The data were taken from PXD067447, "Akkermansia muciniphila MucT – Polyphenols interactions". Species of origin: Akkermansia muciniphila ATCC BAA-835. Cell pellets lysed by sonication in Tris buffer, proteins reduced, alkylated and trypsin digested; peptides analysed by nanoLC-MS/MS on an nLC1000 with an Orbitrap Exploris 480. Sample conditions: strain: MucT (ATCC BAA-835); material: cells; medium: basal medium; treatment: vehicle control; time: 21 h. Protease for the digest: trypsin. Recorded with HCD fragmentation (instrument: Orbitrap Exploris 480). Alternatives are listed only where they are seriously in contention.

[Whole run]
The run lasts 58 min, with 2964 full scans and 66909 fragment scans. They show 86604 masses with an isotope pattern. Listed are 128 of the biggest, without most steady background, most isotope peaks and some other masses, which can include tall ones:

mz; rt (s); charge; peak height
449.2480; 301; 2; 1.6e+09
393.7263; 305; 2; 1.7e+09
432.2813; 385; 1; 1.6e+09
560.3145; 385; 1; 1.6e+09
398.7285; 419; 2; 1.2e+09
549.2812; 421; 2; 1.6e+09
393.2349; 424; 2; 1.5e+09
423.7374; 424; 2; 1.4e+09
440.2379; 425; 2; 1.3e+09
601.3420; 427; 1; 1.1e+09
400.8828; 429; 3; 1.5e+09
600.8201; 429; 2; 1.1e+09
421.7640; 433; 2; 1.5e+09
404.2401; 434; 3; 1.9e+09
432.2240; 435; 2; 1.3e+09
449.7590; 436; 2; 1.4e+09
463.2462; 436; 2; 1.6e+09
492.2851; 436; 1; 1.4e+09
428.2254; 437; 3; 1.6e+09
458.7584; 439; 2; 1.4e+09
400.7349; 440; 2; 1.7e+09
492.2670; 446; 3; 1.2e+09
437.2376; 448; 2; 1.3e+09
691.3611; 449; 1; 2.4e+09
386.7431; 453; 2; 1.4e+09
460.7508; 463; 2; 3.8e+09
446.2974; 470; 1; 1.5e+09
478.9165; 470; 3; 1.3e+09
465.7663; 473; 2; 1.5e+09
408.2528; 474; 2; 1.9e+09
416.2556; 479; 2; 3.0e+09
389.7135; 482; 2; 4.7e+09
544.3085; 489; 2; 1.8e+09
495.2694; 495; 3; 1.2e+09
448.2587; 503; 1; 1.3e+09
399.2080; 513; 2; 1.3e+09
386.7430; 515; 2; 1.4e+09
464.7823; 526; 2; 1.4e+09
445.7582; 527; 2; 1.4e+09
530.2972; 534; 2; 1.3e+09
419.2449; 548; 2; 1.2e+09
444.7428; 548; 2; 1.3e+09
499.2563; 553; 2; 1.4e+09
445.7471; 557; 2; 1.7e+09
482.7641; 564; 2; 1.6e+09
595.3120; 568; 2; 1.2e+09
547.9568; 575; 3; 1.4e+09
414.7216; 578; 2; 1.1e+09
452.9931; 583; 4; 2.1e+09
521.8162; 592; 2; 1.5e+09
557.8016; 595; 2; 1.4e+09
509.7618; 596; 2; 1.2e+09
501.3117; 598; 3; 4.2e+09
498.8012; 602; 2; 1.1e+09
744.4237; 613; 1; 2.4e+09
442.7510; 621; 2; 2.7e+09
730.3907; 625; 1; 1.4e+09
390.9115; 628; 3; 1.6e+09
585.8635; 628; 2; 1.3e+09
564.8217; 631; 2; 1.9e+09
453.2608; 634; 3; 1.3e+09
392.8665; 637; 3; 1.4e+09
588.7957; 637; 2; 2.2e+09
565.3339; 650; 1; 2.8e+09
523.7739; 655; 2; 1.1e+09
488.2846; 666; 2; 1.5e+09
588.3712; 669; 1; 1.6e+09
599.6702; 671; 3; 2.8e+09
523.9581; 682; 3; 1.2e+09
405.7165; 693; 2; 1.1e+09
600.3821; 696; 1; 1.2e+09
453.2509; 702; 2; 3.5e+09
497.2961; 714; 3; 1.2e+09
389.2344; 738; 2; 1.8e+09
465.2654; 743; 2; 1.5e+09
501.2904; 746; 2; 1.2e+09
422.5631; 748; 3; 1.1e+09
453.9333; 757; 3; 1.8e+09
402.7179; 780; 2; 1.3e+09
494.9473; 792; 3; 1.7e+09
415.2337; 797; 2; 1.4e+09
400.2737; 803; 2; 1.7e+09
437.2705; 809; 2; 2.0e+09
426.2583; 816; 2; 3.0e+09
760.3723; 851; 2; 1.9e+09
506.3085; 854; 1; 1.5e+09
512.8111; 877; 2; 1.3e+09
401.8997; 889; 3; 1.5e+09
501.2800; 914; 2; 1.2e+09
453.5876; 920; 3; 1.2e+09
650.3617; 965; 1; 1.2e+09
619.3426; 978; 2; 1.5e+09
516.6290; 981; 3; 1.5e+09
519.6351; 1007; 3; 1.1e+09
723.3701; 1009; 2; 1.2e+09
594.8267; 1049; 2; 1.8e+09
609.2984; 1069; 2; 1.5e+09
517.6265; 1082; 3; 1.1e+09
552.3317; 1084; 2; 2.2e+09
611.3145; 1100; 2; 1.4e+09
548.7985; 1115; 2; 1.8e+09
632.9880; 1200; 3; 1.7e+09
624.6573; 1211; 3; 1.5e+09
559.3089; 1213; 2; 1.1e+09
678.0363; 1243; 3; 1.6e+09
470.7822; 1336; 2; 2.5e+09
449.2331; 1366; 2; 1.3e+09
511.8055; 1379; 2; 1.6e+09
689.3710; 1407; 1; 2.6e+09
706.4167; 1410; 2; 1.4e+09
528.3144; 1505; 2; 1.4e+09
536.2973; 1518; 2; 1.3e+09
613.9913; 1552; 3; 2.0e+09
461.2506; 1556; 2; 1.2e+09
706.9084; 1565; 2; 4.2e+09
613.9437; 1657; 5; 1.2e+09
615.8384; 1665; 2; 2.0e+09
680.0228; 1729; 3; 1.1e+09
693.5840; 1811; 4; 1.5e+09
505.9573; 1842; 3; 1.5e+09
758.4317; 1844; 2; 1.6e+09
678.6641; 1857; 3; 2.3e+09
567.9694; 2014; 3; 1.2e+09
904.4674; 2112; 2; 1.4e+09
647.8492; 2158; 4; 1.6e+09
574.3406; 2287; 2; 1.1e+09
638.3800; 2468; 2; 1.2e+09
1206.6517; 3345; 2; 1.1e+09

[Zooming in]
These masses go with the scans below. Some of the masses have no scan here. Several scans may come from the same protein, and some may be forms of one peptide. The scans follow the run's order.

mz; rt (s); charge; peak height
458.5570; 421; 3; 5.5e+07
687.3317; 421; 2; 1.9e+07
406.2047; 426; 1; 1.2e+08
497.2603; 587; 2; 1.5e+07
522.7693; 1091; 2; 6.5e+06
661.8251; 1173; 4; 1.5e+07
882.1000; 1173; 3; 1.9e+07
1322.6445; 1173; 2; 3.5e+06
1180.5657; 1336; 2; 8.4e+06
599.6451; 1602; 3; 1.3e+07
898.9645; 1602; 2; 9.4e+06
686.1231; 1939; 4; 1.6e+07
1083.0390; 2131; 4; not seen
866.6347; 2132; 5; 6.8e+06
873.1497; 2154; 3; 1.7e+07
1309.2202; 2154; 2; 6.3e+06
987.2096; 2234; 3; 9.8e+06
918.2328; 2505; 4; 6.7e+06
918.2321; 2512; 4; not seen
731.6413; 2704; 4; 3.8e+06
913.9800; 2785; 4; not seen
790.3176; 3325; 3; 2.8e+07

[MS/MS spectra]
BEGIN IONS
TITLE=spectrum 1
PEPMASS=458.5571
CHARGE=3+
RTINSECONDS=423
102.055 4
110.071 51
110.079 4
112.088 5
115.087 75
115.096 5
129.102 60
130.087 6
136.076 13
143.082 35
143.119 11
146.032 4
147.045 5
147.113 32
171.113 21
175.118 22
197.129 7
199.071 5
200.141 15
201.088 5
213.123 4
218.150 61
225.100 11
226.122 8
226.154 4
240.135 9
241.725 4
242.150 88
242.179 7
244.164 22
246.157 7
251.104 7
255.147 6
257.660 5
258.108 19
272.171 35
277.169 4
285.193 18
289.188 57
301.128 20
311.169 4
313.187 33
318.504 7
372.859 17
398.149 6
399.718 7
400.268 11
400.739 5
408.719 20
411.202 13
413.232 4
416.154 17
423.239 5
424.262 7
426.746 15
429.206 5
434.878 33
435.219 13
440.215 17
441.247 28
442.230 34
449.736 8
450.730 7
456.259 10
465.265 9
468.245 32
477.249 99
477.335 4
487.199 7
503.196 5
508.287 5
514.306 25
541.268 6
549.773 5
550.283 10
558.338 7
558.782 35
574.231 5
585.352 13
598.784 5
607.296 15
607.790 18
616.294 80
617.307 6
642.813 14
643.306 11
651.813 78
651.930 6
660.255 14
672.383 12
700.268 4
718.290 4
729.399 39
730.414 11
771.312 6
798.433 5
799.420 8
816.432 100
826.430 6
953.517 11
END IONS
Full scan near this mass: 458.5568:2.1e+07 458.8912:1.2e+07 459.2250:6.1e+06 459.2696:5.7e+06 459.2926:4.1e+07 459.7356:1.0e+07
Peptide call: AADYHSGSANKPR (99%)
Identified fragments: {"175.118": "y1 +R", "272.171": "y2 +P", "400.268": "y3 +K", "514.306": "y4 +N", "257.660": "y4^2+", "585.352": "y5 +A", "672.383": "y6 +S", "729.399": "y7 +G", "816.432": "y8 +S", "408.719": "y8^2+", "477.249": "y9^2+ +H", "558.782": "y10^2+ +Y", "372.859": "y10^3+", "616.294": "y11^2+ +D", "411.202": "y11^3+", "651.813": "y12^2+ +A", "434.878": "y12^3+", "143.082": "b2 +AA", "258.108": "b3 +D", "255.147": "y2-NH3", "399.718": "y8-H2O^2+", "468.245": "y9-H2O^2+", "549.773": "y10-H2O^2+", "607.296": "y11-H2O^2+", "642.813": "y12-H2O^2+", "643.306": "y12-NH3^2+", "771.312": "b8-H2O", "115.087": "a2", "225.100": "int. HS", "226.154": "int. KP", "301.128": "int. YH", "416.154": "int. DYH", "110.071": "Imm-H", "112.088": "Imm-R-NH3", "136.076": "Imm-Y"}

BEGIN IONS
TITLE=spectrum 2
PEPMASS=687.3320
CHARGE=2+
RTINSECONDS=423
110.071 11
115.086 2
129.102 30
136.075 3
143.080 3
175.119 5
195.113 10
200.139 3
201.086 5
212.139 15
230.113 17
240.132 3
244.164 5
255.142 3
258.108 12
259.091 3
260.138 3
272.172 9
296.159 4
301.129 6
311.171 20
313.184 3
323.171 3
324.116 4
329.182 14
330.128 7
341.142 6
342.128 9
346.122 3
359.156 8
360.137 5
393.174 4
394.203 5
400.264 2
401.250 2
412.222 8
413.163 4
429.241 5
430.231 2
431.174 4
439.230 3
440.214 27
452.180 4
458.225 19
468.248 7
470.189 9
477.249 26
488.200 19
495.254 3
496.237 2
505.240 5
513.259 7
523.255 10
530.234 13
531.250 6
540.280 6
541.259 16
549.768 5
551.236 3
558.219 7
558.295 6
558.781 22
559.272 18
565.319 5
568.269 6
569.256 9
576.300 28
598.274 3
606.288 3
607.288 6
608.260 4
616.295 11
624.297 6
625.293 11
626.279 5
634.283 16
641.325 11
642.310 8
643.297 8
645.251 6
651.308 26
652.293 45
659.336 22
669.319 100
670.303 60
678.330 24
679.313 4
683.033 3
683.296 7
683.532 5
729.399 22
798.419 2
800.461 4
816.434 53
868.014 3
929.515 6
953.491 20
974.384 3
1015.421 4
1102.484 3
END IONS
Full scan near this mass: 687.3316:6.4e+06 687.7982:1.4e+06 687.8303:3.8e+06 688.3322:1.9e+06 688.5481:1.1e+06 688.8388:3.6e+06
The same neutral mass as scan 1, at another charge and at about the same time. Shared peaks include that scan's y1, y2, y3, y7, y8, y9^2+, y10^2+ and y11^2+.
Peptide call: AADYHSGSANKPR (99%)
Identified fragments: {"175.119": "y1 +R", "272.172": "y2 +P", "400.264": "y3 +K", "729.399": "y7", "816.434": "y8 +S", "953.491": "y9 +H", "477.249": "y9^2+", "558.781": "y10^2+ +Y", "616.295": "y11^2+ +D", "143.080": "b2 +AA", "258.108": "b3 +D", "974.384": "b10", "1102.484": "b11 +K", "255.142": "y2-NH3", "798.419": "y8-H2O", "468.248": "y9-H2O^2+", "549.768": "y10-H2O^2+", "607.288": "y11-H2O^2+", "643.297": "y12-NH3^2+", "115.086": "a2", "230.113": "a3", "678.330": "precursor-H2O^2+", "110.071": "Imm-H", "136.075": "Imm-Y"}

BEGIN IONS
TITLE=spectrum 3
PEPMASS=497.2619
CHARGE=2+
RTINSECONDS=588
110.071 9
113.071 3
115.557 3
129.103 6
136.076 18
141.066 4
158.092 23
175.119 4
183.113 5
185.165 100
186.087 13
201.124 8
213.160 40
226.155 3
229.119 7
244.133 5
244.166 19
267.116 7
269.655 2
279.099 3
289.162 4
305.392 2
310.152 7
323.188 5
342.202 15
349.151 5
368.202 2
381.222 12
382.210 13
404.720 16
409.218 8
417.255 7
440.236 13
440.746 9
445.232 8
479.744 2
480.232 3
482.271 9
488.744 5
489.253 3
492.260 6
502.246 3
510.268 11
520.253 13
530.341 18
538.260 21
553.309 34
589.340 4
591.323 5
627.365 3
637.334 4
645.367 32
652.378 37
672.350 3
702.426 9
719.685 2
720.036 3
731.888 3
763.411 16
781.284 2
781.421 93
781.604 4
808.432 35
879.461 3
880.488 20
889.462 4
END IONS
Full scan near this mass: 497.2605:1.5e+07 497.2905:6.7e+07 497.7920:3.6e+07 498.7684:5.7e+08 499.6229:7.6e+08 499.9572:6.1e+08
Peptide call: NAYDLKNR (99%)
Identified fragments: {"175.119": "y1 +R", "289.162": "y2 +N", "417.255": "y3 +K", "530.341": "y4 +L", "645.367": "y5 +D", "323.188": "y5^2+", "808.432": "y6 +Y", "404.720": "y6^2+", "879.461": "y7 +A", "440.236": "y7^2+", "186.087": "b2 +NA", "349.151": "b3 +Y", "627.365": "y5-H2O", "158.092": "a2", "488.744": "precursor-NH3^2+", "136.076": "Imm-Y"}
Another precursor seems to contribute: LVEVATHPK (2+, m/z 497.29): b2 213.160, y2 244.166, b3 342.202, y3 381.222, y4 482.271, y5 553.309, y6 652.378, y7 781.421, y8 880.488

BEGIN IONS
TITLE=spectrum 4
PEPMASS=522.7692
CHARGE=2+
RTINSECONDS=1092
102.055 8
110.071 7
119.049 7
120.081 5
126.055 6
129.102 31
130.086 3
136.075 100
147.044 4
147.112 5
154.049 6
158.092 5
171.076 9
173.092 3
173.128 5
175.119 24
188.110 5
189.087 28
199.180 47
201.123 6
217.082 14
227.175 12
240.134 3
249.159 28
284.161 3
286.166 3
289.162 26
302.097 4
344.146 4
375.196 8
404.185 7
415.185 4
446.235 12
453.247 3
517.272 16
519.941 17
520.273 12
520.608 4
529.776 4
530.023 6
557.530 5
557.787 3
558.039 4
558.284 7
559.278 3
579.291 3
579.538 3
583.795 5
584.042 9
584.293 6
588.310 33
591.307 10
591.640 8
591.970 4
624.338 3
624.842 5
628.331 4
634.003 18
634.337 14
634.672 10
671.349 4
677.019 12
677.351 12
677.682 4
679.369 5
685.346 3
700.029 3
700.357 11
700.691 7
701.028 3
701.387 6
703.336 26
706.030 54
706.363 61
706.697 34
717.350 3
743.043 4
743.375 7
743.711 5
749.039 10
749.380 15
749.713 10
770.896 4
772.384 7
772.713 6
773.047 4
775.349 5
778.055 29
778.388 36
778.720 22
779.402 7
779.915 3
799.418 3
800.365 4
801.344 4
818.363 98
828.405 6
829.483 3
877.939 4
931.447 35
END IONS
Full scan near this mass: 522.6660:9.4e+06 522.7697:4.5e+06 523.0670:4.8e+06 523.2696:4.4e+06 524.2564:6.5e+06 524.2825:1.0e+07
Peptide call: ILDDAIDNR (99%)
Identified fragments: {"175.119": "y1 +R", "289.162": "y2 +N", "404.185": "y3 +D", "517.272": "y4 +I", "588.310": "y5 +A", "703.336": "y6 +D", "818.363": "y7 +D", "931.447": "y8 +L", "227.175": "b2 +IL", "158.092": "y1-NH3", "801.344": "y7-NH3", "199.180": "a2", "302.097": "int. DDA", "344.146": "int. LDD"}

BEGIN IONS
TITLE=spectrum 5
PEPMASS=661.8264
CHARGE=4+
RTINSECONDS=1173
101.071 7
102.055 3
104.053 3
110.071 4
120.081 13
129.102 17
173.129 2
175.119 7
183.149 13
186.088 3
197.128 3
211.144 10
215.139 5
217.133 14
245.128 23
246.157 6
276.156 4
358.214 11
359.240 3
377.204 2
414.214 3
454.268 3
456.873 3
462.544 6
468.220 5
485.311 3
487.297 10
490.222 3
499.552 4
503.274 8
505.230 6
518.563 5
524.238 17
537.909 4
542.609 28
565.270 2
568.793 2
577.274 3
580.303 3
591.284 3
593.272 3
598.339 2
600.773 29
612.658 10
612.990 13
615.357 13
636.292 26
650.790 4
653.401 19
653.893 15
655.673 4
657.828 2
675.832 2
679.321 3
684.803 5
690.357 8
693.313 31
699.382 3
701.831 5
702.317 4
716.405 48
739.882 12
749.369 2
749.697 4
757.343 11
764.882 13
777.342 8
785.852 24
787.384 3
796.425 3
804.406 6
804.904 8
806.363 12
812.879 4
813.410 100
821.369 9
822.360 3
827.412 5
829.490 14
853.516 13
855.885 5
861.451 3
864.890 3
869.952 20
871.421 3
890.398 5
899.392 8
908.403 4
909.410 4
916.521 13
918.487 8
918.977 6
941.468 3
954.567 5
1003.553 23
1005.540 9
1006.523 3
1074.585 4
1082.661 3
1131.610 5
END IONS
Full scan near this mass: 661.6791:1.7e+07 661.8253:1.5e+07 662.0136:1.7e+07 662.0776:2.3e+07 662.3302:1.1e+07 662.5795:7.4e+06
Peptide call: AGREYIHNSGDANQGASSITQQLAR (99%)
Identified fragments: {"175.119": "y1 +R", "246.157": "y2 +A", "359.240": "y3 +L", "487.297": "y4 +Q", "615.357": "y5 +Q", "716.405": "y6 +T", "829.490": "y7 +I", "916.521": "y8 +S", "1003.553": "y9 +S", "1074.585": "y10 +A", "1131.610": "y11 +G", "787.384": "y22^3+", "414.214": "b4", "577.274": "b5 +Y", "690.357": "b6 +I", "827.412": "b7 +H", "941.468": "b8 +N", "600.773": "b11^2+ +SGD", "636.292": "b12^2+ +A", "693.313": "b13^2+ +N", "462.544": "b13^3+", "757.343": "b14^2+ +Q", "505.230": "b14^3+", "785.852": "b15^2+ +G", "524.238": "b15^3+", "821.369": "b16^2+ +A", "864.890": "b17^2+ +S", "908.403": "b18^2+ +S", "699.382": "y6-NH3", "684.803": "b13-NH3^2+", "777.342": "b15-NH3^2+", "855.885": "b17-H2O^2+", "899.392": "b18-H2O^2+", "101.071": "a2", "186.088": "int. AN", "197.128": "int. IT-H2O", "215.139": "int. IT", "102.055": "Imm-E", "110.071": "Imm-H"}
Another precursor seems to contribute: QLKTPGLTPLQK (2+, m/z 662.40): y4 485.311, y8 853.516, y9 954.567, y10 1082.661

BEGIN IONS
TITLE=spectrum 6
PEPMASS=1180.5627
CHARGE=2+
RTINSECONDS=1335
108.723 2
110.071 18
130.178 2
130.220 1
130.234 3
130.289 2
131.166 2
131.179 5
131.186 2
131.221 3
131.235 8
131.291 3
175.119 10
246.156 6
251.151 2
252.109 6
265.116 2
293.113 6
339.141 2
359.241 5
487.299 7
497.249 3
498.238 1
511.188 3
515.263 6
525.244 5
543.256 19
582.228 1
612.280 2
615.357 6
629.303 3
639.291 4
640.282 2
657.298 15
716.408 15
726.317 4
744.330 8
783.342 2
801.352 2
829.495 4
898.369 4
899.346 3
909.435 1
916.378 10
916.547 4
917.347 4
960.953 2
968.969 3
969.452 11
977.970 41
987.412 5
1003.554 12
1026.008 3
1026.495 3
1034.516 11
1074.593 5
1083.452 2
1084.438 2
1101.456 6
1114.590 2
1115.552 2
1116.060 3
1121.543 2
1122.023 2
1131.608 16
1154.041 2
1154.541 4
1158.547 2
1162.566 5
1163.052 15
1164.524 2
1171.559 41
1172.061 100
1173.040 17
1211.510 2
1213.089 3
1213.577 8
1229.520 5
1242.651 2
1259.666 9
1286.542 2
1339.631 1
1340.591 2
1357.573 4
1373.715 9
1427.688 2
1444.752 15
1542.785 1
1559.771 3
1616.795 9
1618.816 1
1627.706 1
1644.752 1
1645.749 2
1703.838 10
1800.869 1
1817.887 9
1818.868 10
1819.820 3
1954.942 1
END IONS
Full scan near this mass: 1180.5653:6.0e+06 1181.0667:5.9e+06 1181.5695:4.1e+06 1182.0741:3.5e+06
Peptide call: EYIHNSGDANQGASSITQQLAR (50%) / EYLHNSGDANQGASSITQQLAR (50%)
Leucine and isoleucine cannot be told apart here.
Identified fragments for the leading candidate: {"175.119": "y1 +R", "246.156": "y2 +A", "359.241": "y3 +L", "487.299": "y4 +Q", "615.357": "y5 +Q", "716.408": "y6 +T", "829.495": "y7 +I", "1003.554": "y9 +SS", "1074.593": "y10 +A", "1131.608": "y11 +G", "1259.666": "y12 +Q", "1373.715": "y13 +N", "1444.752": "y14 +A", "1559.771": "y15 +D", "1616.795": "y16 +G", "1703.838": "y17 +S", "1817.887": "y18 +N", "909.435": "y18^2+", "1954.942": "y19 +H", "977.970": "y19^2+", "1034.516": "y20^2+ +I", "1116.060": "y21^2+ +Y", "293.113": "b2 +EY", "543.256": "b4 +IH", "657.298": "b5 +N", "744.330": "b6 +S", "801.352": "b7 +G", "916.378": "b8 +D", "987.412": "b9 +A", "1101.456": "b10 +N", "1229.520": "b11 +Q", "1286.542": "b12 +G", "1357.573": "b13 +A", "1644.752": "b16 +SSI", "1114.590": "y11-NH3", "1242.651": "y12-NH3", "1800.869": "y18-NH3", "968.969": "y19-H2O^2+", "969.452": "y19-NH3^2+", "1026.008": "y20-NH3^2+", "525.244": "b4-H2O", "639.291": "b5-H2O", "640.282": "b5-NH3", "726.317": "b6-H2O", "783.342": "b7-H2O", "898.369": "b8-H2O", "899.346": "b8-NH3", "1083.452": "b10-H2O", "1084.438": "b10-NH3", "1211.510": "b11-H2O", "1627.706": "b16-NH3", "265.116": "a2", "515.263": "a4", "629.303": "a5", "1171.559": "precursor-H2O^2+", "1172.061": "precursor-NH3^2+", "251.151": "int. IH", "252.109": "int. HN", "339.141": "int. HNS", "110.071": "Imm-H", "1645.749": "b16 isotope"}

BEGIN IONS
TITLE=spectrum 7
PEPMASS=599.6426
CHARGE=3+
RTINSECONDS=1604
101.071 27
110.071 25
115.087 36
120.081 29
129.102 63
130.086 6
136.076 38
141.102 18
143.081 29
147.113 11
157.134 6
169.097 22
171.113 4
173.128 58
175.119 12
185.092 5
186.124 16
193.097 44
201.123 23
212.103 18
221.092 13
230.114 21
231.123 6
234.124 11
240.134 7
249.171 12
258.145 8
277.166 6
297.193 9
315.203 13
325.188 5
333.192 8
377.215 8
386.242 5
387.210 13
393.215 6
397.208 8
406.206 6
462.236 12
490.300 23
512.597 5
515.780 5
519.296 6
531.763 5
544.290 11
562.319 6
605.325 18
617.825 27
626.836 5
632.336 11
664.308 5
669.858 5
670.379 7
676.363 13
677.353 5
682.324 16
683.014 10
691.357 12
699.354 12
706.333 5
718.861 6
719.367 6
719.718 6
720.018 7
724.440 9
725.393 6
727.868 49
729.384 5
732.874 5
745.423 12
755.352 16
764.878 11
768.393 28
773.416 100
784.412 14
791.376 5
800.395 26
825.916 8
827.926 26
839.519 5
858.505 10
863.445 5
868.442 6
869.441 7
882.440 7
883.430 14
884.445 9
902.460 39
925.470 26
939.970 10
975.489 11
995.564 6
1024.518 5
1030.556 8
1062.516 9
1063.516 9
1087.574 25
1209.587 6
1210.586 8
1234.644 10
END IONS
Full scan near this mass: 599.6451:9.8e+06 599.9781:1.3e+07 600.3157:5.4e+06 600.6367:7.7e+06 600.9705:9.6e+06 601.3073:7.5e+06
Peptide call: AASLGYFGKEPADLTTR (99%)
Identified fragments: {"175.119": "y1 +R", "377.215": "y3 +TT", "490.300": "y4 +L", "605.325": "y5 +D", "676.363": "y6 +A", "773.416": "y7 +P", "387.210": "y7^2+", "902.460": "y8 +E", "1030.556": "y9 +K", "515.780": "y9^2+", "1087.574": "y10 +G", "544.290": "y10^2+", "1234.644": "y11 +F", "617.825": "y11^2+", "699.354": "y12^2+ +Y", "727.868": "y13^2+ +G", "784.412": "y14^2+ +L", "827.926": "y15^2+ +S", "863.445": "y16^2+ +A", "143.081": "b2 +AA", "230.114": "b3 +S", "1024.518": "b10", "884.445": "y8-H2O", "718.861": "y13-H2O^2+", "212.103": "b3-H2O", "325.188": "b4-H2O", "115.087": "a2", "141.102": "int. PA-CO", "169.097": "int. PA", "171.113": "int. LG", "173.128": "int. SL-CO", "186.124": "int. GK", "193.097": "int. GY-CO", "201.123": "int. SL", "221.092": "int. GY", "240.134": "int. KE-H2O", "258.145": "int. KE", "333.192": "int. FGK", "397.208": "int. PADL", "462.236": "int. FGKE", "120.081": "Imm-F", "136.076": "Imm-Y", "719.367": "y13-H2O^2+ isotope"}

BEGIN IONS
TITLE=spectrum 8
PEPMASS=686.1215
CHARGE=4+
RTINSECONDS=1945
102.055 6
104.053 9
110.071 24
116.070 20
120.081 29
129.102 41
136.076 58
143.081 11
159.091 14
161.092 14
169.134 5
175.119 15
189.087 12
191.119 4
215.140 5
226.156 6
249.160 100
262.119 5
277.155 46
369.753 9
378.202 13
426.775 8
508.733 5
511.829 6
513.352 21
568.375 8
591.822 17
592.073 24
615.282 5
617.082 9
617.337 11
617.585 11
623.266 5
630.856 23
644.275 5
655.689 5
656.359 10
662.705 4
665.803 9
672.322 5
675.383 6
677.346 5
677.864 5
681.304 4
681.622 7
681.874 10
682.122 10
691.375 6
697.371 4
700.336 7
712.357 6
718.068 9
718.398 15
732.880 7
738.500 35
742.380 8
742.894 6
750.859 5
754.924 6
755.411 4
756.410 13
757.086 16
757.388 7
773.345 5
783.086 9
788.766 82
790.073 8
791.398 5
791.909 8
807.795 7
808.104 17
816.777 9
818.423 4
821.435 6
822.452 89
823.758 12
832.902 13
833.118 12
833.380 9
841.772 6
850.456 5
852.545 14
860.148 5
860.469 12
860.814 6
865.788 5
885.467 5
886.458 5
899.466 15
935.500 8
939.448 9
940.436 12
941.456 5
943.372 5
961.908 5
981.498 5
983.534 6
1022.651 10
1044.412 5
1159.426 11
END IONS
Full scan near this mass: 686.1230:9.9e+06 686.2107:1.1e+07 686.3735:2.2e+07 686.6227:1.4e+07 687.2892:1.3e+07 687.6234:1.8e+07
Peptide call: YITPDEAERLSAMELGLNPKPLKR (90%)
Identified fragments: {"175.119": "y1 +R", "513.352": "y4 +PLK", "738.500": "y6 +PK", "369.753": "y6^2+", "852.545": "y7 +N", "426.775": "y7^2+", "1022.651": "y9 +GL", "511.829": "y9^2+", "568.375": "y10^2+ +L", "718.068": "y19^3+", "756.410": "y20^3+ +D", "788.766": "y21^3+ +P", "591.822": "y21^4+", "822.452": "y22^3+ +T", "617.082": "y22^4+", "860.148": "y23^3+ +I", "277.155": "b2 +YI", "378.202": "b3 +T", "249.160": "a2", "681.622": "precursor-H2O^4+", "681.874": "precursor-NH3^4+", "215.140": "int. IT", "226.156": "int. PK", "102.055": "Imm-E", "104.053": "Imm-M", "136.076": "Imm-Y", "592.073": "y21^4+ isotope", "617.337": "y22^4+ isotope", "617.585": "y22^4+ 2nd isotope", "682.122": "precursor-NH3^4+ isotope", "718.398": "y19^3+ isotope"}

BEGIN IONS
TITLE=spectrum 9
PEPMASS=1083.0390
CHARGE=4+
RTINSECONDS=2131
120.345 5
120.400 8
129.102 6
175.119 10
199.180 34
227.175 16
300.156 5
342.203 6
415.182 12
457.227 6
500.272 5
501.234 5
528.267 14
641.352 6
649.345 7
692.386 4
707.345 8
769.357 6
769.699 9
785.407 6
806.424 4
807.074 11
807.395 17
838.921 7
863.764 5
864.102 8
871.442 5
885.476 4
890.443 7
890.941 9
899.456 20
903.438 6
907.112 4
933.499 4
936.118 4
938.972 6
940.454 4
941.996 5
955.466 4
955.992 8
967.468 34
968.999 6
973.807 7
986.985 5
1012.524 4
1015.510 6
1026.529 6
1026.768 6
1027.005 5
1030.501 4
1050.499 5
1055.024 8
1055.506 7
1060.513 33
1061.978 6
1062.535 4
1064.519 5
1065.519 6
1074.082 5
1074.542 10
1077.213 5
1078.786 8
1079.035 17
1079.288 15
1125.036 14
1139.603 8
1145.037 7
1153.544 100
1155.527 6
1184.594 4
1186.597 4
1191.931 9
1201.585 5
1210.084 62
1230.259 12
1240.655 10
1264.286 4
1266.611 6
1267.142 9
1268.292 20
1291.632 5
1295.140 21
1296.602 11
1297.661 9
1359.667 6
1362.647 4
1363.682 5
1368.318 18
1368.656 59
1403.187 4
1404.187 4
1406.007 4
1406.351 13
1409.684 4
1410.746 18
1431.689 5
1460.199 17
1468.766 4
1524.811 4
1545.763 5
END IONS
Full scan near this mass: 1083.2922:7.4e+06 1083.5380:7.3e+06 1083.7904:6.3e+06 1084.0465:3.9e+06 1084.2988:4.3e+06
Peptide call: ILDDAIDNRLTGIGGSEGILGEWGAENSKNRYEGMITAHR (99%)
Identified fragments: {"175.119": "y1 +R", "785.407": "y7", "838.921": "y14^2+", "903.438": "y15^2+ +E", "938.972": "y16^2+ +A", "967.468": "y17^2+ +G", "1060.513": "y18^2+ +W", "707.345": "y18^3+", "1125.036": "y19^2+ +E", "1153.544": "y20^2+ +G", "769.357": "y20^3+", "1210.084": "y21^2+ +L", "1266.611": "y22^2+ +I", "1295.140": "y23^2+ +G", "863.764": "y23^3+", "1359.667": "y24^2+ +E", "1403.187": "y25^2+ +S", "1431.689": "y26^2+ +G", "1460.199": "y27^2+ +G", "973.807": "y27^3+", "1030.501": "y29^3+ +GI", "1191.931": "y33^3+", "1230.259": "y34^3+ +D", "1291.632": "y36^3+ +AI", "1368.318": "y38^3+ +DD", "1406.007": "y39^3+ +L", "227.175": "b2 +IL", "342.203": "b3 +D", "457.227": "b4 +D", "528.267": "b5 +A", "641.352": "b6 +I", "1026.529": "b9 +DNR", "1139.603": "b10 +L", "1240.655": "b11 +T", "1297.661": "b12 +G", "649.345": "b12^2+", "1410.746": "b13 +I", "1524.811": "b15 +GG", "806.424": "b16^2+ +S", "899.456": "b18^2+ +EG", "955.992": "b19^2+ +I", "1012.524": "b20^2+ +L", "1545.763": "y13-NH3", "1145.037": "y20-NH3^2+", "1201.585": "y21-NH3^2+", "890.443": "b18-H2O^2+", "890.941": "b18-NH3^2+", "199.180": "a2", "500.272": "a5", "1078.786": "precursor-NH3^4+", "300.156": "int. DAI", "415.182": "int. LDDA", "864.102": "y23^3+ isotope", "1079.035": "precursor-NH3^4+ isotope", "1079.288": "precursor-NH3^4+ 2nd isotope", "1368.656": "y38^3+ isotope", "1406.351": "y39^3+ isotope"}

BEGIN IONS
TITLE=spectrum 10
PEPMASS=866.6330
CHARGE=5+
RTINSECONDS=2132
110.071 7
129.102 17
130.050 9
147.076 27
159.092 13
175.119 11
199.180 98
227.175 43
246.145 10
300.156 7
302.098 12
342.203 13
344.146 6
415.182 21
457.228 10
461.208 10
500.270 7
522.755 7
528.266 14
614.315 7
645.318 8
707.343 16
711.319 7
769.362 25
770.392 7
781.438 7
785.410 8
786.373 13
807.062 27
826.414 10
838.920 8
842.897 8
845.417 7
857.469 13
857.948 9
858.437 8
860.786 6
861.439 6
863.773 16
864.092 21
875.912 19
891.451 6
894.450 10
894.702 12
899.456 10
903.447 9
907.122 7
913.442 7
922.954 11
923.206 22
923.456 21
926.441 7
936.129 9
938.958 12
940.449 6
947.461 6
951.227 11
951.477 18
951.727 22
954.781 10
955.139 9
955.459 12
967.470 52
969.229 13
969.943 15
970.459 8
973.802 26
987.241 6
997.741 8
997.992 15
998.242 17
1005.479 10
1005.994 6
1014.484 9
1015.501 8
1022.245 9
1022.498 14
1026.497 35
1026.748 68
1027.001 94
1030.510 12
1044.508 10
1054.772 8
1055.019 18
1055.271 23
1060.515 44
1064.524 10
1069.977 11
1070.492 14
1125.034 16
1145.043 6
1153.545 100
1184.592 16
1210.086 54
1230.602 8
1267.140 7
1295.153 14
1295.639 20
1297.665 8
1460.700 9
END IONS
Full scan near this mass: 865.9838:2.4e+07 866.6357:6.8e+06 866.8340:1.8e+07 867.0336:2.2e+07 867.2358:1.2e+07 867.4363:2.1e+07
Same neutral mass as scan 9, at another charge and at about the same time. Shared peaks include that scan's y19^2+, y20^2+, y20^3+, y21^2+, y23^2+, y23^3+, y27^3+ and y29^3+.
Peptide call: ILDDAIDNRLTGIGGSEGILGEWGAENSKNRYEGMITAHR (99%)
Identified fragments: {"175.119": "y1 +R", "785.410": "y7", "838.920": "y14^2+", "903.447": "y15^2+ +E", "938.958": "y16^2+ +A", "967.470": "y17^2+ +G", "645.318": "y17^3+", "1060.515": "y18^2+ +W", "707.343": "y18^3+", "1125.034": "y19^2+ +E", "1153.545": "y20^2+ +G", "769.362": "y20^3+", "1210.086": "y21^2+ +L", "807.062": "y21^3+", "1295.153": "y23^2+ +GI", "863.773": "y23^3+", "954.781": "y26^3+ +GSE", "973.802": "y27^3+ +G", "1030.510": "y29^3+ +GI", "227.175": "b2 +IL", "342.203": "b3 +D", "457.228": "b4 +D", "528.266": "b5 +A", "1297.665": "b12", "899.456": "b18^2+", "894.450": "y15-H2O^2+", "1145.043": "y20-NH3^2+", "199.180": "a2", "500.270": "a5", "300.156": "int. DAI", "302.098": "int. DDA", "344.146": "int. LDD", "415.182": "int. LDDA", "110.071": "Imm-H", "159.092": "Imm-W"}

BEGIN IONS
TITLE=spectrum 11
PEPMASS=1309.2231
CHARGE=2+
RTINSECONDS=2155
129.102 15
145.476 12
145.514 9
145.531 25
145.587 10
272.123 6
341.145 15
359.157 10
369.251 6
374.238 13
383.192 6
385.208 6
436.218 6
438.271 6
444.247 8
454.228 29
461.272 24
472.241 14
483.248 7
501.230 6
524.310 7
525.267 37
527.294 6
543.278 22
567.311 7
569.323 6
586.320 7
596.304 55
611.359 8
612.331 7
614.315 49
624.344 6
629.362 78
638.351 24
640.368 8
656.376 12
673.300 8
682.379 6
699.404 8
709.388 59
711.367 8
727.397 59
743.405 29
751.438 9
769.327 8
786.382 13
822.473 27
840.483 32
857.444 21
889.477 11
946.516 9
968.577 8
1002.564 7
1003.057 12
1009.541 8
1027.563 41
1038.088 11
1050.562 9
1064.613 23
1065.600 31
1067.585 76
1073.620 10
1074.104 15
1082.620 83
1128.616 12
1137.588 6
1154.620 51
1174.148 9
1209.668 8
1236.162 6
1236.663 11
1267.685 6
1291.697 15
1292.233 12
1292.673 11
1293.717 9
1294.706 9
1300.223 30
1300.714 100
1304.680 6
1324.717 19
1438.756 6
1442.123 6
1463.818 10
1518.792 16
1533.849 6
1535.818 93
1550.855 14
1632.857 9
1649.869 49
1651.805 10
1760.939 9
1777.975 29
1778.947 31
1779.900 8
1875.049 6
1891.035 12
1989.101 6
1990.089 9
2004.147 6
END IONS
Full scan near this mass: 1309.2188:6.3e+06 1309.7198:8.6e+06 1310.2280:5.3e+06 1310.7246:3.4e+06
Peptide call: EAASIAALIKNPNGLSPLNNPASNLK (99%)
Identified fragments: {"374.238": "y3 +NLK", "461.272": "y4 +S", "629.362": "y6 +PA", "743.405": "y7 +N", "857.444": "y8 +N", "1067.585": "y10 +PL", "1154.620": "y11 +S", "1267.685": "y12 +L", "1324.717": "y13 +G", "1438.756": "y14 +N", "1535.818": "y15 +P", "1649.869": "y16 +N", "1777.975": "y17 +K", "889.477": "y17^2+", "1891.035": "y18 +I", "2004.147": "y19 +L", "1002.564": "y19^2+", "1038.088": "y20^2+ +A", "1073.620": "y21^2+ +A", "272.123": "b3 +EAA", "359.157": "b4 +S", "472.241": "b5 +I", "543.278": "b6 +A", "614.315": "b7 +A", "727.397": "b8 +L", "840.483": "b9 +I", "968.577": "b10 +K", "1082.620": "b11 +N", "1293.717": "b13 +PN", "1463.818": "b15 +GL", "1550.855": "b16 +S", "1875.049": "b19 +PLN", "1989.101": "b20 +N", "1236.162": "b25^2+", "129.102": "y1-H2O", "444.247": "y4-NH3", "611.359": "y6-H2O", "612.331": "y6-NH3", "1050.562": "y10-NH3", "1137.588": "y11-NH3", "711.367": "y14-NH3^2+", "1518.792": "y15-NH3", "1632.857": "y16-NH3", "1760.939": "y17-NH3", "341.145": "b4-H2O", "454.228": "b5-H2O", "525.267": "b6-H2O", "596.304": "b7-H2O", "709.388": "b8-H2O", "822.473": "b9-H2O", "1064.613": "b11-H2O", "1065.600": "b11-NH3", "638.351": "b13-H2O^2+", "1533.849": "b16-NH3", "586.320": "a7", "699.404": "a8", "1300.223": "precursor-H2O^2+", "1300.714": "precursor-NH3^2+", "369.251": "int. IAAL", "1003.057": "y19^2+ isotope", "1236.663": "b25^2+ isotope", "1990.089": "b20 isotope"}

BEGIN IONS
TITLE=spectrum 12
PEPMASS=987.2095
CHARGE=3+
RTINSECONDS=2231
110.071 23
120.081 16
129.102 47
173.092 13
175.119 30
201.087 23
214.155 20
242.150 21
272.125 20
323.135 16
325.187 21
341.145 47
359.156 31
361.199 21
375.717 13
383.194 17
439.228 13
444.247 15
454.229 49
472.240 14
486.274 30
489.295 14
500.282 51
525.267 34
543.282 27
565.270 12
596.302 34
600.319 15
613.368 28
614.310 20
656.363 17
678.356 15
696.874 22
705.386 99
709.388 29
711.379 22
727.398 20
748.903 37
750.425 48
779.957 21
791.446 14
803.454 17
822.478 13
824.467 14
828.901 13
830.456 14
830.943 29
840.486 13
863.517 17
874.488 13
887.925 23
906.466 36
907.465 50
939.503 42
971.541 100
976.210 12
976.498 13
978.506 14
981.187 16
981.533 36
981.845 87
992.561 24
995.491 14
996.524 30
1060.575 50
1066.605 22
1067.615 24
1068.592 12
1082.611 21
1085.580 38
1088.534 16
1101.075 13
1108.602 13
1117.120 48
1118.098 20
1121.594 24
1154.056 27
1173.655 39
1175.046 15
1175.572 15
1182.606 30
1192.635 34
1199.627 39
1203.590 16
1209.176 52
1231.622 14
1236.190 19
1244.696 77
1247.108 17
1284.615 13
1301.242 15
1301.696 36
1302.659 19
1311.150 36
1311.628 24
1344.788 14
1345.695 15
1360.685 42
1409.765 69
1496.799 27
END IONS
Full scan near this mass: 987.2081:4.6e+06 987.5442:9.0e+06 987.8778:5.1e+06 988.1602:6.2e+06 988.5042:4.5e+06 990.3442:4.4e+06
Compared with scan 11, the neutral mass is about 342.18 Da heavier. The peaks in common include that scan's b3, b4, b5, b6, b7, b8, b9 and b11. Shifted by that mass: scan 11's y4 to 803.454 (y6 here), y6 to 971.541 (y8 here), y7 to 1085.580 (y9 here), y8 to 1199.627 (y10 here), y10 to 1409.765 (y12 here).
Peptide call: EAASIAALIKNPNGLSPLNNPASNLKWR (99%)
Identified fragments: {"175.119": "y1 +R", "361.199": "y2 +W", "489.295": "y3 +K", "803.454": "y6 +SNL", "874.488": "y7 +A", "971.541": "y8 +P", "486.274": "y8^2+", "1085.580": "y9 +N", "1199.627": "y10 +N", "600.319": "y10^2+", "1409.765": "y12 +PL", "705.386": "y12^2+", "1496.799": "y13 +S", "748.903": "y13^2+", "939.503": "y17^2+", "996.524": "y18^2+ +N", "1060.575": "y19^2+ +K", "1117.120": "y20^2+ +I", "1173.655": "y21^2+ +L", "1209.176": "y22^2+ +A", "1244.696": "y23^2+ +A", "1301.242": "y24^2+ +I", "201.087": "b2 +EA", "272.125": "b3 +A", "359.156": "b4 +S", "472.240": "b5 +I", "543.282": "b6 +A", "614.310": "b7 +A", "727.398": "b8 +L", "840.486": "b9 +I", "1082.611": "b11 +KN", "824.467": "b17^2+", "1182.606": "y10-NH3", "696.874": "y12-NH3^2+", "1108.602": "y20-NH3^2+", "341.145": "b4-H2O", "454.229": "b5-H2O", "525.267": "b6-H2O", "596.302": "b7-H2O", "709.388": "b8-H2O", "822.478": "b9-H2O", "173.092": "a2", "444.247": "a5", "981.533": "precursor-NH3^3+", "325.187": "int. PLN", "439.228": "int. PLNN"}
Another precursor seems to contribute: QLVQEYGREPTPEEIAEEIHLPVER (3+, m/z 987.84): b2 242.150, y4 500.282, y5 613.368, y6 750.425, y9 1121.594, y10 1192.635

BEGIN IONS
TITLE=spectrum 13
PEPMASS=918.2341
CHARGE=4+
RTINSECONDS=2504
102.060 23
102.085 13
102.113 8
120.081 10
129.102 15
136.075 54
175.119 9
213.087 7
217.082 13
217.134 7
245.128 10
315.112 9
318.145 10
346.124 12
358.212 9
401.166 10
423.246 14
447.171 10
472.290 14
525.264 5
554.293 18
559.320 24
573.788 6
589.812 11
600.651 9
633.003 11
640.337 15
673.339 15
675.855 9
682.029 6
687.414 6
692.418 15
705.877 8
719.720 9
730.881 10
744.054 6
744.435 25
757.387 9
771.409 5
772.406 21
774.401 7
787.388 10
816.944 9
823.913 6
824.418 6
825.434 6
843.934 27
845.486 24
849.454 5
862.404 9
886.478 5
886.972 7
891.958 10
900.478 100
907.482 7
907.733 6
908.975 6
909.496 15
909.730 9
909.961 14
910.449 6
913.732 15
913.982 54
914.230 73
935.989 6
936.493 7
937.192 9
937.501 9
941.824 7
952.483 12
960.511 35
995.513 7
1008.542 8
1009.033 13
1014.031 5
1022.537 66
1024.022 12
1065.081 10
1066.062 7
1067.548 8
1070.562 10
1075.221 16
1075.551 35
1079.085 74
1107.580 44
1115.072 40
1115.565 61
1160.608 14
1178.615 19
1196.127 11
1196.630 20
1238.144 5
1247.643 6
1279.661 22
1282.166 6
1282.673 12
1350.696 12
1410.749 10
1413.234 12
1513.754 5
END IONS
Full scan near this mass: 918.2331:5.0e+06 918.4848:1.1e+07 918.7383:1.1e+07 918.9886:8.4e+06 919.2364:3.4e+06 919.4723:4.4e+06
Peptide call: QYDAIRDGARPTGTAILPFLYATAFDTGKSPVTR (99%)
Identified fragments: {"175.119": "y1 +R", "472.290": "y4 +PVT", "559.320": "y5 +S", "687.414": "y6 +K", "744.435": "y7 +G", "845.486": "y8 +T", "423.246": "y8^2+", "960.511": "y9 +D", "1107.580": "y10 +F", "554.293": "y10^2+", "1178.615": "y11 +A", "589.812": "y11^2+", "1279.661": "y12 +T", "640.337": "y12^2+", "1350.696": "y13 +A", "675.855": "y13^2+", "1513.754": "y14 +Y", "757.387": "y14^2+", "935.989": "y17^2+ +PFL", "862.404": "b7", "573.788": "b10^2+ +GAR", "787.388": "b15^2+", "525.264": "b15^3+", "843.934": "b16^2+ +I", "900.478": "b17^2+ +L", "600.651": "b17^3+", "633.003": "b18^3+ +P", "1022.537": "b19^2+ +F", "682.029": "b19^3+", "1079.085": "b20^2+ +L", "719.720": "b20^3+", "1160.608": "b21^2+ +Y", "1196.127": "b22^2+ +A", "1282.166": "b24^2+ +TA", "358.212": "y3-NH3", "891.958": "b17-NH3^2+", "1014.031": "b19-NH3^2+", "1070.562": "b20-NH3^2+", "1238.144": "b23-NH3^2+", "913.732": "precursor-H2O^4+", "913.982": "precursor-NH3^4+", "217.082": "int. DT", "217.134": "int. PF-CO", "245.128": "int. PF", "120.081": "Imm-F", "136.075": "Imm-Y", "914.230": "precursor-NH3^4+ isotope", "936.493": "y17^2+ isotope", "1196.630": "b22^2+ isotope", "1282.673": "b24^2+ isotope"}

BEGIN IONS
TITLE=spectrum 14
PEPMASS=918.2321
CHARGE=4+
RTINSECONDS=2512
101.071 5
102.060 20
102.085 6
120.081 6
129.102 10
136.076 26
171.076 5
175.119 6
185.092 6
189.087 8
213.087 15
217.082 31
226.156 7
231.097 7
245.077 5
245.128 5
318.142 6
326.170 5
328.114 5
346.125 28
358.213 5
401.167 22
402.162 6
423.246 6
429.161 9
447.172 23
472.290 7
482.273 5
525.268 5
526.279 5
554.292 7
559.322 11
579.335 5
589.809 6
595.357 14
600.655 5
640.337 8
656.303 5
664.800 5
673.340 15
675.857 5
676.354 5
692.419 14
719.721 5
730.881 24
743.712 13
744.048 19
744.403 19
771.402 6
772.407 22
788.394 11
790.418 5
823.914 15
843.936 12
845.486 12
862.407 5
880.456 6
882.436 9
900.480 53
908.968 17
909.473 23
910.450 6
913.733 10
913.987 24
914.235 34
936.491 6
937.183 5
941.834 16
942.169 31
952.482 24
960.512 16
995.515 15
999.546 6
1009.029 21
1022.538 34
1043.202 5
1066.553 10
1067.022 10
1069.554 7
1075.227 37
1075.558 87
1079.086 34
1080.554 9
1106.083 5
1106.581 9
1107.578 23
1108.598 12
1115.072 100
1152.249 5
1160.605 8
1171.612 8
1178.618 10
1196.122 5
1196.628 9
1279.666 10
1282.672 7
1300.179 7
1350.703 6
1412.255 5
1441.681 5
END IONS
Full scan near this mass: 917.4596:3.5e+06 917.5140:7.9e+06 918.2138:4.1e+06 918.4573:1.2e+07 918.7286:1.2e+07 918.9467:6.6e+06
The same precursor as scan 13 and at about the same time. Recurring here: that scan's y10, y10^2+, y11, y11^2+, y12, y12^2+, y13 and y13^2+.
Peptide call: QYDAIRDGARPTGTAILPFLYATAFDTGKSPVTR (90%)
Identified fragments: {"175.119": "y1 +R", "472.290": "y4 +PVT", "559.322": "y5 +S", "845.486": "y8 +TGK", "423.246": "y8^2+", "960.512": "y9 +D", "1107.578": "y10 +F", "554.292": "y10^2+", "1178.618": "y11 +A", "589.809": "y11^2+", "1279.666": "y12 +T", "640.337": "y12^2+", "1350.703": "y13 +A", "675.857": "y13^2+", "862.407": "b7", "525.268": "b15^3+", "843.936": "b16^2+ +I", "900.480": "b17^2+ +L", "600.655": "b17^3+", "1022.538": "b19^2+ +PF", "1079.086": "b20^2+ +L", "719.721": "b20^3+", "1160.605": "b21^2+ +Y", "1196.122": "b22^2+ +A", "358.213": "y3-NH3", "101.071": "a1", "913.733": "precursor-H2O^4+", "913.987": "precursor-NH3^4+", "120.081": "Imm-F", "136.076": "Imm-Y", "676.354": "y13^2+ isotope", "914.235": "precursor-NH3^4+ isotope", "1196.628": "b22^2+ isotope"}

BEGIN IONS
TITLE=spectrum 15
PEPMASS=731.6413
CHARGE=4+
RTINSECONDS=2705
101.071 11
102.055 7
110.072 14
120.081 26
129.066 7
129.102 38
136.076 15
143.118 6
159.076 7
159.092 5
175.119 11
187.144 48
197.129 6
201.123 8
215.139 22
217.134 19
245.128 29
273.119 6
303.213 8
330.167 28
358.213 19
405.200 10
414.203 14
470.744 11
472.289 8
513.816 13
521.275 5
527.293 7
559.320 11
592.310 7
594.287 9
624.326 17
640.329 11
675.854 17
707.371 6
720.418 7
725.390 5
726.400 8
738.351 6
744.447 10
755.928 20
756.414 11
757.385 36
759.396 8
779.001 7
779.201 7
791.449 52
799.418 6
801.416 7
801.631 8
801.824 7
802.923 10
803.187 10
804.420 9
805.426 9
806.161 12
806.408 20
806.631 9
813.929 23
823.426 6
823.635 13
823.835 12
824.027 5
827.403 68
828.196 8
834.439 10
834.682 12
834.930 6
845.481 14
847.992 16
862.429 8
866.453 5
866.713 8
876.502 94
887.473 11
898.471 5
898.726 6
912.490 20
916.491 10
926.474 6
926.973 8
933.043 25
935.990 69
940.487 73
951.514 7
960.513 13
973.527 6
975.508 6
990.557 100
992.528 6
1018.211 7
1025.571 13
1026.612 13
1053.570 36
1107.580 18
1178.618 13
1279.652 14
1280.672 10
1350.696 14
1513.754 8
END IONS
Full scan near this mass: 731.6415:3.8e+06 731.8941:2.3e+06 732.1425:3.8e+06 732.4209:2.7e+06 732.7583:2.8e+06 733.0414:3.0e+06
Compared with scan 14, the neutral mass is about 746.36 Da lighter. The peaks in common include that scan's y8, y9, y10, y11, y12, y12^2+, y13 and y13^2+. Shifted by that mass, divided by the ion's charge: that scan's b16^2+ to 470.744 (b10^2+ here), b17^2+ to 527.293 (b11^2+ here).
Peptide call: DGARPTGTAILPFLYATAFDTGKSPVTR (99%)
Identified fragments: {"175.119": "y1 +R", "472.289": "y4 +PVT", "559.320": "y5 +S", "744.447": "y7 +GK", "845.481": "y8 +T", "960.513": "y9 +D", "1107.580": "y10 +F", "1178.618": "y11 +A", "1279.652": "y12 +T", "640.329": "y12^2+", "1350.696": "y13 +A", "675.854": "y13^2+", "1513.754": "y14 +Y", "757.385": "y14^2+", "813.929": "y15^2+ +L", "887.473": "y16^2+ +F", "935.990": "y17^2+ +P", "624.326": "y17^3+", "992.528": "y18^2+ +L", "827.403": "b9", "414.203": "b9^2+", "940.487": "b10 +I", "470.744": "b10^2+", "1053.570": "b11 +L", "527.293": "b11^2+", "358.213": "y3-NH3", "805.426": "y15-NH3^2+", "926.973": "y17-H2O^2+", "738.351": "b8-H2O", "405.200": "b9-H2O^2+", "1280.672": "b13-NH3", "973.527": "b19-H2O^2+", "912.490": "a10", "1025.571": "a11", "101.071": "int. GA-CO", "129.066": "int. GA", "159.076": "int. TG", "197.129": "int. PV", "201.123": "int. VT", "217.134": "int. PF-CO", "245.128": "int. PF", "521.275": "int. PFLY", "592.310": "int. PFLYA", "120.081": "Imm-F", "136.076": "Imm-Y"}

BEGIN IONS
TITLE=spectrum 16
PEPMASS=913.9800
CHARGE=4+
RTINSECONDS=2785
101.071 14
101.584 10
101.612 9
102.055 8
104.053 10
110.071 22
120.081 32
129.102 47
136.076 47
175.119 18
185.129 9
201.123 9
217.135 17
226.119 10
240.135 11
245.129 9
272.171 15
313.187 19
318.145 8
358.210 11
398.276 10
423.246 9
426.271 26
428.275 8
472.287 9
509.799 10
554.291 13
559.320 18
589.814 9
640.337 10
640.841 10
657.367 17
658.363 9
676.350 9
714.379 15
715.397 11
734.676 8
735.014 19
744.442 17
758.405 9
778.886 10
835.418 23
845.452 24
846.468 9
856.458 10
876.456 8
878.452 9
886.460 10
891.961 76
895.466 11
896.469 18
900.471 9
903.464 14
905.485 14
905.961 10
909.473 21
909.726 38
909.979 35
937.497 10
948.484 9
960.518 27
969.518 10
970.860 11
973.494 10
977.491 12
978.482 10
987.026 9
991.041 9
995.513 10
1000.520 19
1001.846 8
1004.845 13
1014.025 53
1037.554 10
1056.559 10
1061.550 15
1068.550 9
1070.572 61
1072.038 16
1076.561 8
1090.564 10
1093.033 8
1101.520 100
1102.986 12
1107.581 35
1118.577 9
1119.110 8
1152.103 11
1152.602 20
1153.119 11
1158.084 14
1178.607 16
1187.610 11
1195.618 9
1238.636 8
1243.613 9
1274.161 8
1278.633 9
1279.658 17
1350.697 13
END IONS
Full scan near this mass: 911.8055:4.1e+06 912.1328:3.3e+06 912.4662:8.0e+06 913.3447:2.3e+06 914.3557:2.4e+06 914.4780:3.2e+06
Against scan 14, this peptide measures about 17.01 Da lighter. The peaks in common include that scan's y9, y10, y10^2+, y11, y11^2+, y12, y12^2+ and y13. Moved by the same mass, divided by the ion's charge: that scan's b16^2+ to 835.418, b17^2+ to 891.961, b19^2+ to 1014.025, b20^2+ to 1070.572, b21^2+ to 1152.103.
Peptide call: [Gln->pyro-Glu]-QYDAIRDGARPTGTAILPFLYATAFDTGKSPVTR (90%)
Identified fragments: {"175.119": "y1 +R", "472.287": "y4 +PVT", "559.320": "y5 +S", "744.442": "y7 +GK", "423.246": "y8^2+ +T", "960.518": "y9 +D", "1107.581": "y10 +F", "554.291": "y10^2+", "1178.607": "y11 +A", "589.814": "y11^2+", "1279.658": "y12 +T", "640.337": "y12^2+", "1350.697": "y13 +A", "845.452": "y32^4+", "778.886": "b15^2+", "835.418": "b16^2+ +I", "891.961": "b17^2+ +L", "1014.025": "b19^2+ +PF", "676.350": "b19^3+", "1070.572": "b20^2+ +L", "1152.103": "b21^2+ +Y", "1187.610": "b22^2+ +A", "358.210": "y3-NH3", "1090.564": "y10-NH3", "878.452": "y16-H2O^2+", "1061.550": "b20-H2O^2+", "909.473": "precursor-H2O^4+", "909.726": "precursor-NH3^4+", "185.129": "int. AI", "201.123": "int. VT", "217.135": "int. PF-CO", "245.129": "int. PF", "313.187": "int. KSP", "101.071": "Imm-Q", "120.081": "Imm-F", "136.076": "Imm-Y", "640.841": "y12^2+ isotope", "909.979": "precursor-NH3^4+ isotope", "1152.602": "b21^2+ isotope"}

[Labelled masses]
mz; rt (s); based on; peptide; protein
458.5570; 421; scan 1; AADYHSGSANKPR; Glycosyl transferase family 51 (B2UPQ3)
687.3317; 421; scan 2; AADYHSGSANKPR; Glycosyl transferase family 51 (B2UPQ3)
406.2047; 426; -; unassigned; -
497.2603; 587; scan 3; NAYDLKNR; Glycosyl transferase family 51 (B2UPQ3)
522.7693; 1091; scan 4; ILDDAIDNR; Glycosyl transferase family 51 (B2UPQ3)
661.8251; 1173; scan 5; AGREYIHNSGDANQGASSITQQLAR; Glycosyl transferase family 51 (B2UPQ3)
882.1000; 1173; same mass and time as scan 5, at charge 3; AGREYIHNSGDANQGASSITQQLAR; Glycosyl transferase family 51 (B2UPQ3)
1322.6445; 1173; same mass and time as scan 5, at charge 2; AGREYIHNSGDANQGASSITQQLAR; Glycosyl transferase family 51 (B2UPQ3)
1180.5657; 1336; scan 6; EYIHNSGDANQGASSITQQLAR (I or L uncertain); Glycosyl transferase family 51 (B2UPQ3)
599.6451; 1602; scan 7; AASLGYFGKEPADLTTR; Glycosyl transferase family 51 (B2UPQ3)
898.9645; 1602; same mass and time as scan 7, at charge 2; AASLGYFGKEPADLTTR; Glycosyl transferase family 51 (B2UPQ3)
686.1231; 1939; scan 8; YITPDEAERLSAMELGLNPKPLKR; Glycosyl transferase family 51 (B2UPQ3)
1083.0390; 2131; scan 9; ILDDAIDNRLTGIGGSEGILGEWGAENSKNRYEGMITAHR; Glycosyl transferase family 51 (B2UPQ3)
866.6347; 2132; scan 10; ILDDAIDNRLTGIGGSEGILGEWGAENSKNRYEGMITAHR; Glycosyl transferase family 51 (B2UPQ3)
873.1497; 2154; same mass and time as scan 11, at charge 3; EAASIAALIKNPNGLSPLNNPASNLK; Glycosyl transferase family 51 (B2UPQ3)
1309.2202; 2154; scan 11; EAASIAALIKNPNGLSPLNNPASNLK; Glycosyl transferase family 51 (B2UPQ3)
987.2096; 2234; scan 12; EAASIAALIKNPNGLSPLNNPASNLKWR; Glycosyl transferase family 51 (B2UPQ3)
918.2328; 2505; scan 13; QYDAIRDGARPTGTAILPFLYATAFDTGKSPVTR; Glycosyl transferase family 51 (B2UPQ3)
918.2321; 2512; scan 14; QYDAIRDGARPTGTAILPFLYATAFDTGKSPVTR; Glycosyl transferase family 51 (B2UPQ3)
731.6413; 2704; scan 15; DGARPTGTAILPFLYATAFDTGKSPVTR; Glycosyl transferase family 51 (B2UPQ3)
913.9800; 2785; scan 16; [Gln->pyro-Glu]-QYDAIRDGARPTGTAILPFLYATAFDTGKSPVTR; Glycosyl transferase family 51 (B2UPQ3)
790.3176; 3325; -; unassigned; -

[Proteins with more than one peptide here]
- Scans 1, 2, 3, 4, 5, 6, 7, 8, 9, 10, 11, 12, 13, 14, 15 and 16: 12 peptides of Glycosyl transferase family 51 (Amuc_2122, B2UPQ3). These scans cover residues 125-157, 207-251, 263-286, 349-361 and 390-463 of its 829 residues.